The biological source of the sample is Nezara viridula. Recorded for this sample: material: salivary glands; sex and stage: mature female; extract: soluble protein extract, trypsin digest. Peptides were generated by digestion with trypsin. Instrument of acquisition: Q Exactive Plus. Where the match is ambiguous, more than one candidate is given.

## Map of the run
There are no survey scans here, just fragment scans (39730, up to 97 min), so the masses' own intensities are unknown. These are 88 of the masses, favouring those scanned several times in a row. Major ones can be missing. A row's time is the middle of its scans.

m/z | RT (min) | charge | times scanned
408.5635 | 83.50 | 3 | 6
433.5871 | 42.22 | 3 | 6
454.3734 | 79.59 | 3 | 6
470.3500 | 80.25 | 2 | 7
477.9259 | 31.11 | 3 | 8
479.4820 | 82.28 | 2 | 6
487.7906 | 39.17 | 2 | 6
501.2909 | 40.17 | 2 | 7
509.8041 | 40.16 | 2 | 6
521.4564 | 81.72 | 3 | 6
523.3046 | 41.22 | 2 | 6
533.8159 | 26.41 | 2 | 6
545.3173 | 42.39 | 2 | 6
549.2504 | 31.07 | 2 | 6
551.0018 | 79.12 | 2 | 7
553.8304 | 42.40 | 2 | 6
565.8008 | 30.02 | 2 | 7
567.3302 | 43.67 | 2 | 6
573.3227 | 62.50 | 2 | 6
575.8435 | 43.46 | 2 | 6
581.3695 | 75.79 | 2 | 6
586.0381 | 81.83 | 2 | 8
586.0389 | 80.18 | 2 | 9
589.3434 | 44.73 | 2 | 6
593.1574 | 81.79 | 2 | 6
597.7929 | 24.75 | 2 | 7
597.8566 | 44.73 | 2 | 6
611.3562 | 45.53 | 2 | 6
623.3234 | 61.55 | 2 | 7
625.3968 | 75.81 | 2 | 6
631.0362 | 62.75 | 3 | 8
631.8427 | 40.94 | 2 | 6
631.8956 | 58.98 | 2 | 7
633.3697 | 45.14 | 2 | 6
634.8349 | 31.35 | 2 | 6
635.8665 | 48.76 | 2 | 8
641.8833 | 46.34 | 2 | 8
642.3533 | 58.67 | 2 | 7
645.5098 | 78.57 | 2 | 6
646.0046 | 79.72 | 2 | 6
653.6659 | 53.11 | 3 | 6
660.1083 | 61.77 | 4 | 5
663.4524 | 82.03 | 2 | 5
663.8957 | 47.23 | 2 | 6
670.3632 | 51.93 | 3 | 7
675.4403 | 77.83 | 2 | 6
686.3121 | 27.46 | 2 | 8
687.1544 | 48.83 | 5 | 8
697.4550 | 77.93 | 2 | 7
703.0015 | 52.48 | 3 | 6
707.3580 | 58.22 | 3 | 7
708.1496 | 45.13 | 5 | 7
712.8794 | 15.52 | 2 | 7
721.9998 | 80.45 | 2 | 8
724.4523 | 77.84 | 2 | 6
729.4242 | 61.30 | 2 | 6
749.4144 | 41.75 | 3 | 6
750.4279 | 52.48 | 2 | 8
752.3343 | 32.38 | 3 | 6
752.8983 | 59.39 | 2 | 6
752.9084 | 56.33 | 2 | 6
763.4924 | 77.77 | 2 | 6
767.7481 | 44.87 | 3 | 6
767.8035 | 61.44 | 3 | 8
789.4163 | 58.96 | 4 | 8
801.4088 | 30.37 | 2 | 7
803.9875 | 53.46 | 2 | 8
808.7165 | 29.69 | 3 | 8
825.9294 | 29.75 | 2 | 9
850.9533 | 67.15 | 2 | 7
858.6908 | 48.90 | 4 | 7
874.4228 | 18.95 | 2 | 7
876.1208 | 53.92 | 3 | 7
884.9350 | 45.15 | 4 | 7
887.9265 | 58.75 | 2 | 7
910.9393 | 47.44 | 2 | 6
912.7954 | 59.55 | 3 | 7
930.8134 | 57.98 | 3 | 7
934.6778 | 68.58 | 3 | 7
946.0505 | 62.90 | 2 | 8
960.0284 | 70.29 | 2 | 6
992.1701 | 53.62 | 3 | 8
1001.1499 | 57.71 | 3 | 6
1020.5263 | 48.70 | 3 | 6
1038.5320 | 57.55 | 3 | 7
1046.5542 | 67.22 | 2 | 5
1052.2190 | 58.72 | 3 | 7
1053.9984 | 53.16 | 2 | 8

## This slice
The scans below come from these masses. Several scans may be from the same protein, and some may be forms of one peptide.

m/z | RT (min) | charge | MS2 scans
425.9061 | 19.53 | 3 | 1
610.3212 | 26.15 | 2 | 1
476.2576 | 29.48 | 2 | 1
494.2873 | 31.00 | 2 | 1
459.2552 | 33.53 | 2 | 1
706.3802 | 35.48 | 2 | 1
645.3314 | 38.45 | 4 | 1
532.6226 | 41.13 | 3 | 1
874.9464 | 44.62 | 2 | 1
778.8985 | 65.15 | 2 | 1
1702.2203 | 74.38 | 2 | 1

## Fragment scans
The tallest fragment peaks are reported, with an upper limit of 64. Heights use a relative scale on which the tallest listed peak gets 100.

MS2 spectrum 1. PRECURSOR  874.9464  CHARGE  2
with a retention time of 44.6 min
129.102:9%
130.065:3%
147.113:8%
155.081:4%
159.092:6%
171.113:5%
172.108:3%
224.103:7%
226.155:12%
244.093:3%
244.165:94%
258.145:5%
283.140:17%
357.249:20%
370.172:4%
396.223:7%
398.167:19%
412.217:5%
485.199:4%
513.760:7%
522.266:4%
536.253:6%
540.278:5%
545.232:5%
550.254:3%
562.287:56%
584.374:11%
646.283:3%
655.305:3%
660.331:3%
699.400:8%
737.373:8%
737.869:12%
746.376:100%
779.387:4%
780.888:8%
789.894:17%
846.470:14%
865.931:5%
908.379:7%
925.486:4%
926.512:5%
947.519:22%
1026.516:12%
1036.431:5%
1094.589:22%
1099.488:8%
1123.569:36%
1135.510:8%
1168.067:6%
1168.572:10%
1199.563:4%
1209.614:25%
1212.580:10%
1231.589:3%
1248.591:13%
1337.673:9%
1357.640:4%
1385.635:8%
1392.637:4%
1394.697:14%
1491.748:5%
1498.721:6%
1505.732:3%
Candidate peptides:
#1 LGSPGQDFTFDQVLPK: 0.99
From: Signal recognition particle receptor subunit beta (NEZAVI_LOCUS7135, A0A9P0H8C6)
Annotation:
129.102 → y1-H2O
147.113 → y1
155.081 → int PG
171.113 → b2
226.155 → y2-H2O
244.093 → int QD
244.165 → y2
258.145 → b3
283.140 → int PGQ
357.249 → y3
370.172 → int SPGQ
398.167 → int PGQD
412.217 → b5
522.266 → b6-H2O
540.278 → b6
545.232 → int PGQDF
584.374 → y5
646.283 → int PGQDFT
655.305 → b7
660.331 → y11-H2O^2
699.400 → y6
737.373 → y13-H2O^2
737.869 → y13-NH3^2
746.376 → y13^2
780.888 → y14-H2O^2
789.894 → y14^2
846.470 → y7
947.519 → y8
1094.589 → y9
1209.614 → y10
1337.673 → y11
1392.637 → b13
1394.697 → y12
1491.748 → y13
1505.732 → b14

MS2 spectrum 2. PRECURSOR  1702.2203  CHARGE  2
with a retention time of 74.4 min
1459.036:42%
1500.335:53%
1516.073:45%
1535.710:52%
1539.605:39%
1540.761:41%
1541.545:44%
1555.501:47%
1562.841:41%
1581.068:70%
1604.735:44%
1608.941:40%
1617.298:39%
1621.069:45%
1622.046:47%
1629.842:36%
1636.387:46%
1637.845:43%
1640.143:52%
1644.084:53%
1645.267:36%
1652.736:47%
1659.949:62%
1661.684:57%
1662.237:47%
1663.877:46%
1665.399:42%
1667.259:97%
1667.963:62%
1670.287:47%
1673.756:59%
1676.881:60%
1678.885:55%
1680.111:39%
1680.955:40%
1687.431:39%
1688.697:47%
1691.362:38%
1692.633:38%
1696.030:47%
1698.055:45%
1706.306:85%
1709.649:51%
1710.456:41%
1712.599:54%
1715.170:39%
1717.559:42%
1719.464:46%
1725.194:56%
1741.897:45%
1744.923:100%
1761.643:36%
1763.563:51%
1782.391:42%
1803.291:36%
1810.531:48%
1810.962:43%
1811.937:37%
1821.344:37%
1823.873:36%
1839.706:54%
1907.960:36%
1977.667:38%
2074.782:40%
Candidate peptides: no peptide assigned

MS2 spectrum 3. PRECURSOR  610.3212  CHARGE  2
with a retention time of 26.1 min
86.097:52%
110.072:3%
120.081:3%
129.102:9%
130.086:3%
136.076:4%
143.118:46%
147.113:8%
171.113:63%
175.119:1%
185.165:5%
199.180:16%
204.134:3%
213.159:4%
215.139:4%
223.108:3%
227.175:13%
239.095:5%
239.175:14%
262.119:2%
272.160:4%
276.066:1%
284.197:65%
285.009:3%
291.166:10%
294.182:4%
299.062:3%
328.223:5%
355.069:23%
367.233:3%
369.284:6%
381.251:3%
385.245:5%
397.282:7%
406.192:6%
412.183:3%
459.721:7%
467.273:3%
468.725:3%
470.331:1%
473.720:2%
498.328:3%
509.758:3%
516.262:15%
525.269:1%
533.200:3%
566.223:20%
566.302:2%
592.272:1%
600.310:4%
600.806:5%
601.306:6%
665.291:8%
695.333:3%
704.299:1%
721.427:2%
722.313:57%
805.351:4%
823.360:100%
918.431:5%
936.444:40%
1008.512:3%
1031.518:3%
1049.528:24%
Candidate peptides:
#1 AVLLTGVC(cam)DSGK: 0.99
From: Signal recognition particle receptor subunit beta (NEZAVI_LOCUS7135, A0A9P0H8C6)
Annotation:
86.097 → Imm-L/I
129.102 → y1-H2O
130.086 → y1-NH3
143.118 → a2
147.113 → y1
171.113 → b2
185.165 → int VL-CO
199.180 → int LL-CO
204.134 → y2
213.159 → int VL
215.139 → int LT
227.175 → int LL
272.160 → int LTG
276.066 → int C(cam)D
284.197 → b3
291.166 → y3
328.223 → int LLT
369.284 → a4
385.245 → int LLTG
397.282 → b4
406.192 → y4
412.183 → y8^2
459.721 → y9-H2O^2
468.725 → y9^2
470.331 → a5
498.328 → b5
516.262 → y10-H2O^2
525.269 → y10^2
566.223 → y5
665.291 → y6
704.299 → y7-H2O
722.313 → y7
805.351 → y8-H2O
823.360 → y8
918.431 → y9-H2O
936.444 → y9
1031.518 → y10-H2O
1049.528 → y10

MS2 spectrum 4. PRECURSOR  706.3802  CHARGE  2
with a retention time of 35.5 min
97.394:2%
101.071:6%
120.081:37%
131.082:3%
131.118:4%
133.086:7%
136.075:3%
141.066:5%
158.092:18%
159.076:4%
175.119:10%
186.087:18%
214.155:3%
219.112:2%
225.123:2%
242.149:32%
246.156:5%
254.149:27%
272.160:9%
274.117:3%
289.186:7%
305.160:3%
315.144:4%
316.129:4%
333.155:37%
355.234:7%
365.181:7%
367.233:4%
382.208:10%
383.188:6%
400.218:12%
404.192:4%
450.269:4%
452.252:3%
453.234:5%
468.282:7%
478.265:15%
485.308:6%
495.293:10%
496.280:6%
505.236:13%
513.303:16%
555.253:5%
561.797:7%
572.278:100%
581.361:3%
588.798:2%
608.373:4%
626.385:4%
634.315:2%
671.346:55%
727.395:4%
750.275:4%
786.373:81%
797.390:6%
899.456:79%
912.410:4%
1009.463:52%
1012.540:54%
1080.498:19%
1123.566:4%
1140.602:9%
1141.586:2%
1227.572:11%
Candidate peptides:
#1 GTLQLIDVPGNER: 0.99
From: Signal recognition particle receptor subunit beta (NEZAVI_LOCUS7135, A0A9P0H8C6)
Annotation:
101.071 → Imm-Q
131.082 → a2
141.066 → b2-H2O
158.092 → y1-NH3
159.076 → b2
175.119 → y1
214.155 → int LQ-CO
242.149 → int LQ
254.149 → b3-H2O
272.160 → b3
355.234 → int LQL
382.208 → b4-H2O
383.188 → b4-NH3
400.218 → b4
485.308 → a5
495.293 → b5-H2O
496.280 → b5-NH3
513.303 → b5
555.253 → y5-NH3
561.797 → y10-H2O^2
572.278 → y5
608.373 → b6-H2O
626.385 → b6
671.346 → y6
786.373 → y7
899.456 → y8
1012.540 → y9
1123.566 → y10-NH3
1140.602 → y10

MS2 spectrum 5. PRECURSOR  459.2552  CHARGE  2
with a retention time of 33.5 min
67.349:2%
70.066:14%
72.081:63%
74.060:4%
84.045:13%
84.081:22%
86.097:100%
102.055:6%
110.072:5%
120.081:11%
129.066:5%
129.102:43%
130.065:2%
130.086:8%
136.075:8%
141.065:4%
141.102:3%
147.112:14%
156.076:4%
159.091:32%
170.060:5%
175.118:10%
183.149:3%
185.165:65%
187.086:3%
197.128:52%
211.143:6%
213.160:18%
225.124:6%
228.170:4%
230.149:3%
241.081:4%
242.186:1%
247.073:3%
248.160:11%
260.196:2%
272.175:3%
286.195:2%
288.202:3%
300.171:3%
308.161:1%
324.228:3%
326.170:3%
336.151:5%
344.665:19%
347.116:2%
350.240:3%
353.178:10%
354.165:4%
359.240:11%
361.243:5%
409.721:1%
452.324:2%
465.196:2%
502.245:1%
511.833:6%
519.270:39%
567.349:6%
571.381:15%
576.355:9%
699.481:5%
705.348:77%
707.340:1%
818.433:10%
Candidate peptides:
#1 VLWC(cam)AIR: 0.99
From: GDP-Man:Man(3)GlcNAc(2)-PP-Dol alpha-1,2-mannosyltransferase (NEZAVI_LOCUS7060, A0A9P0H8A1)
Annotation:
72.081 → Imm-V
86.097 → Imm-L/I
159.091 → Imm-W
175.118 → y1
185.165 → a2
213.160 → b2
272.175 → int LW-CO
288.202 → y2
300.171 → int LW
344.665 → y5-NH3^2
347.116 → int WC(cam)
353.178 → y5^2
359.240 → y3
409.721 → y6^2
502.245 → y4-NH3
519.270 → y4
705.348 → y5
818.433 → y6

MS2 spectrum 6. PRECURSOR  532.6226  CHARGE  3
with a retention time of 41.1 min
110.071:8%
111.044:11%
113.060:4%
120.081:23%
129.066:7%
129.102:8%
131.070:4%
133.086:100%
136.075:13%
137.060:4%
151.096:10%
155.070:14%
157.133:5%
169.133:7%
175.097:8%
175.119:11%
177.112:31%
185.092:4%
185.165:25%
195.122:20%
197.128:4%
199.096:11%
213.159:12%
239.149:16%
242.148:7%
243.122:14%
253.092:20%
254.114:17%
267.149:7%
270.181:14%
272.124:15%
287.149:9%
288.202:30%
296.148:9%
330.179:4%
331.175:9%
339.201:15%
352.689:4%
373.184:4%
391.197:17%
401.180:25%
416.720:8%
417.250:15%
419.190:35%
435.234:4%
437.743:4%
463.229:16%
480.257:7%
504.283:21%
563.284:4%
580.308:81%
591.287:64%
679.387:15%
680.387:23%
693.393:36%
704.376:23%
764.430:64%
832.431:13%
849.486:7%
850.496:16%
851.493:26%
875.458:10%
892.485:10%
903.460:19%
Candidate peptides:
#1 DHPLQLQAIYELR: 0.99
From: GDP-Man:Man(3)GlcNAc(2)-PP-Dol alpha-1,2-mannosyltransferase (NEZAVI_LOCUS7060, A0A9P0H8A1)
Annotation:
110.071 → Imm-H
136.075 → Imm-Y
175.119 → y1
242.148 → int LQ
253.092 → b2
288.202 → y2
296.148 → b5^2
339.201 → int PLQ
352.689 → b6^2
416.720 → b7^2
435.234 → a4
437.743 → y7-H2O^2
463.229 → b4
563.284 → y4-NH3
580.308 → y4
591.287 → b5
693.393 → y5
704.376 → b6
764.430 → y6
832.431 → b7
875.458 → y7-NH3
892.485 → y7
903.460 → b8

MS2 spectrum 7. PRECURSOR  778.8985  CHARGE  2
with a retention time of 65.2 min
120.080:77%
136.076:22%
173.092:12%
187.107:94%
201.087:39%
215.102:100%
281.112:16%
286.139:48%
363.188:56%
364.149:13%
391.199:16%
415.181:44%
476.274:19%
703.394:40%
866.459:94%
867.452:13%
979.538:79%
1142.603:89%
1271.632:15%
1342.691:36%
Candidate peptides:
#1 DVAEYLYNLLTDK: 0.99
From: Signal recognition particle receptor subunit beta (NEZAVI_LOCUS7135, A0A9P0H8C6)
Annotation:
136.076 → Imm-Y
173.092 → int AE-CO
187.107 → a2
201.087 → int AE
215.102 → b2
286.139 → b3
363.188 → y3
364.149 → int AEY
391.199 → int LYN
415.181 → b4
476.274 → y4
703.394 → y6
866.459 → y7
979.538 → y8
1142.603 → y9
1271.632 → y10
1342.691 → y11

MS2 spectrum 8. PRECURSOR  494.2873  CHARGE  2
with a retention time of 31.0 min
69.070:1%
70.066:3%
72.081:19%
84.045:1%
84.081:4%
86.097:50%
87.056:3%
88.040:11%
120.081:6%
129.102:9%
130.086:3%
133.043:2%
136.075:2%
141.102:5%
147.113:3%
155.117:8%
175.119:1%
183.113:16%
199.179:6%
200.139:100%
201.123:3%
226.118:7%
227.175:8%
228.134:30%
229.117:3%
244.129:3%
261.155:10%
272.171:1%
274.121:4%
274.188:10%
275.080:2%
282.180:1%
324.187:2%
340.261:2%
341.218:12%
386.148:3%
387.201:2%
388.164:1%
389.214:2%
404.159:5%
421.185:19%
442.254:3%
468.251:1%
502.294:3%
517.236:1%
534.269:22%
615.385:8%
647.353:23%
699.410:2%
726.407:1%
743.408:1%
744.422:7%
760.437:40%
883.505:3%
Candidate peptides:
#1 NILILC(cam)NK: 0.99
From: Signal recognition particle receptor subunit beta (NEZAVI_LOCUS7135, A0A9P0H8C6)
Annotation:
84.081 → Imm-K-NH3
86.097 → Imm-L/I
87.056 → a1
129.102 → y1-H2O
130.086 → y1-NH3
133.043 → Imm-C(cam)
147.113 → y1
199.179 → int IL-CO
200.139 → a2
227.175 → int IL
228.134 → b2
244.129 → y2-NH3
261.155 → y2
274.121 → int LC(cam)
275.080 → int C(cam)N
340.261 → int ILI
341.218 → b3
388.164 → int LC(cam)N
404.159 → y3-NH3
421.185 → y3
534.269 → y4
647.353 → y5
743.408 → y6-NH3
760.437 → y6

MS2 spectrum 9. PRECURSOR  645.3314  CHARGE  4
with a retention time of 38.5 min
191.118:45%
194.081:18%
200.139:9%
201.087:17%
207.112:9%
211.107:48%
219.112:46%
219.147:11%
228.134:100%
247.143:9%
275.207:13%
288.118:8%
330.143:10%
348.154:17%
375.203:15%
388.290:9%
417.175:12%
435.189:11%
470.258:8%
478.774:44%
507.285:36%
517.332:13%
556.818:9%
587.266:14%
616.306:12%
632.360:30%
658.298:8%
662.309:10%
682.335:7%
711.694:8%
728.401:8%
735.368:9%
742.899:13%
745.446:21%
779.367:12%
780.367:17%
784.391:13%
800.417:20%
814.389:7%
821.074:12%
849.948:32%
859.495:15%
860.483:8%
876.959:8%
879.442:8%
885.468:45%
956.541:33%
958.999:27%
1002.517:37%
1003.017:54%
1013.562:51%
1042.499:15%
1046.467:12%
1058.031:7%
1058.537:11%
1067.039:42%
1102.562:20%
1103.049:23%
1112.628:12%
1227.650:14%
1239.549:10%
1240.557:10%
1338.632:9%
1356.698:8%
Candidate peptides:
#1 VQFAESFAVDKEDVGPNLDELKK: 0.99
From: Signal recognition particle receptor subunit beta (NEZAVI_LOCUS7135, A0A9P0H8C6)
Annotation:
191.118 → int FA-CO
200.139 → a2
201.087 → int AE
211.107 → b2-NH3
219.112 → int FA
228.134 → b2
275.207 → y2
288.118 → int AES
330.143 → int FAE-H2O
348.154 → int FAE
375.203 → b3
388.290 → y3
435.189 → int FAES
470.258 → y8-NH3^2
478.774 → y8^2
507.285 → y9^2
517.332 → y4
556.818 → y10^2
632.360 → y5
662.309 → b6
682.335 → int PNLDEL
711.694 → y19^3
735.368 → y20^3
742.899 → y13^2
745.446 → y6
784.391 → y21^3
800.417 → y14^2
849.948 → y15^2
859.495 → y7
876.959 → y16-NH3^2
885.468 → y16^2
956.541 → y8
958.999 → y17^2
1002.517 → y18^2
1003.017 → y18^2 M+1
1013.562 → y9
1058.031 → y19-H2O^2
1058.537 → y19-H2O^2 M+1
1067.039 → y19^2
1102.562 → y20^2
1112.628 → y10
1227.650 → y11
1356.698 → y12

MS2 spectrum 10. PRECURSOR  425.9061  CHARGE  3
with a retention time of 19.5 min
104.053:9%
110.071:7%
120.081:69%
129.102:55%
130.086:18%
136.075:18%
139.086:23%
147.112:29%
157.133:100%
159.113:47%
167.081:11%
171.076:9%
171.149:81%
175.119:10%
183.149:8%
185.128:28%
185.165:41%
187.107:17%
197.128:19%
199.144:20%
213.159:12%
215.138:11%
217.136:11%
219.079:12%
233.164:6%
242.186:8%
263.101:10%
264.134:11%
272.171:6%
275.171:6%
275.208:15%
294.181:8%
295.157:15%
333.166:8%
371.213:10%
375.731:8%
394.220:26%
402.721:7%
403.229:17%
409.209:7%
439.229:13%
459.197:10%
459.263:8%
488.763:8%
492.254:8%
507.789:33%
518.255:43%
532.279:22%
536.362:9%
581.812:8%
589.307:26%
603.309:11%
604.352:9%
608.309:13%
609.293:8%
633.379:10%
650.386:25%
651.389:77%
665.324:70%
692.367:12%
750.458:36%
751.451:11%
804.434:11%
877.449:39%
Candidate peptides:
#1 IVSVGQYRPEK: 0.99
From: GDP-Man:Man(3)GlcNAc(2)-PP-Dol alpha-1,2-mannosyltransferase (NEZAVI_LOCUS7060, A0A9P0H8A1)
Annotation:
129.102 → y1-H2O
130.086 → y1-NH3
136.075 → Imm-Y
147.112 → y1
185.165 → a2
187.107 → y3^2
213.159 → b2
439.229 → y7^2
488.763 → y8^2
532.279 → y9^2
581.812 → y10^2
692.367 → y5
877.449 → y7

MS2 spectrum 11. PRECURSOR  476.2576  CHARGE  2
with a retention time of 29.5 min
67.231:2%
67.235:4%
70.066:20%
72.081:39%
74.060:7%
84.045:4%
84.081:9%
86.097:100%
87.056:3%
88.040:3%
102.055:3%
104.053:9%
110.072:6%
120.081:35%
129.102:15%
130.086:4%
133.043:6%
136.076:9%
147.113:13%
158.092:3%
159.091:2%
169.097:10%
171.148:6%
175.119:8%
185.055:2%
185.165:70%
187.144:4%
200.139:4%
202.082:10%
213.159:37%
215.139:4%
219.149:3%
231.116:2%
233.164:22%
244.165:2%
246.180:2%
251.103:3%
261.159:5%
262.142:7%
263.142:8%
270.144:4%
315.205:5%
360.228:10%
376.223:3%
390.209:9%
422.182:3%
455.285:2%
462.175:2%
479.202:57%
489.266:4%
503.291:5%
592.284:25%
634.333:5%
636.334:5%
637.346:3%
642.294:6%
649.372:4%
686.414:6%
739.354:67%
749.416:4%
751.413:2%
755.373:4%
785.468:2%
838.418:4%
Candidate peptides:
#1 LVFIGSC(cam)R: 0.99
From: GDP-Man:Man(3)GlcNAc(2)-PP-Dol alpha-1,2-mannosyltransferase (NEZAVI_LOCUS7060, A0A9P0H8A1)
Annotation:
72.081 → Imm-V
86.097 → Imm-L/I
120.081 → Imm-F
133.043 → Imm-C(cam)
158.092 → y1-NH3
175.119 → y1
185.165 → a2
213.159 → b2
233.164 → int FI-CO
261.159 → int FI
360.228 → b3
422.182 → y3
462.175 → y4-NH3
479.202 → y4
592.284 → y5
739.354 → y6
838.418 → y7

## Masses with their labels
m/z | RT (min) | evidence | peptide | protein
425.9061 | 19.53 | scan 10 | IVSVGQYRPEK | GDP-Man:Man(3)GlcNAc(2)-PP-Dol alpha-1,2-mannosyltransferase (A0A9P0H8A1)
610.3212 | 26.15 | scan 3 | AVLLTGVC(cam)DSGK | Signal recognition particle receptor subunit beta (A0A9P0H8C6)
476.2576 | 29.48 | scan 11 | LVFIGSC(cam)R | GDP-Man:Man(3)GlcNAc(2)-PP-Dol alpha-1,2-mannosyltransferase (A0A9P0H8A1)
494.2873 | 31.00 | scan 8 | NILILC(cam)NK | Signal recognition particle receptor subunit beta (A0A9P0H8C6)
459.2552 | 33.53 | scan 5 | VLWC(cam)AIR | GDP-Man:Man(3)GlcNAc(2)-PP-Dol alpha-1,2-mannosyltransferase (A0A9P0H8A1)
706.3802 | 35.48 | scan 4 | GTLQLIDVPGNER | Signal recognition particle receptor subunit beta (A0A9P0H8C6)
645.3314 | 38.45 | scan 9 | VQFAESFAVDKEDVGPNLDELKK | Signal recognition particle receptor subunit beta (A0A9P0H8C6)
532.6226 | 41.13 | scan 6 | DHPLQLQAIYELR | GDP-Man:Man(3)GlcNAc(2)-PP-Dol alpha-1,2-mannosyltransferase (A0A9P0H8A1)
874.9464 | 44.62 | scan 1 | LGSPGQDFTFDQVLPK | Signal recognition particle receptor subunit beta (A0A9P0H8C6)
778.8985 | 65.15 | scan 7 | DVAEYLYNLLTDK | Signal recognition particle receptor subunit beta (A0A9P0H8C6)
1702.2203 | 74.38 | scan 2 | unknown | -

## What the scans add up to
- Scans 1, 3, 4, 7, 8 and 9: 6 peptides of Signal recognition particle receptor subunit beta (NEZAVI_LOCUS7135, A0A9P0H8C6). These scans cover residues 39-50, 81-93, 124-136, 144-151 and 196-234 of its 241 residues.
- Scans 5, 6, 10 and 11: 4 peptides of GDP-Man:Man(3)GlcNAc(2)-PP-Dol alpha-1,2-mannosyltransferase (NEZAVI_LOCUS7060, A0A9P0H8A1). These scans cover residues 62-68, 285-308 and 321-328 of its 480 residues.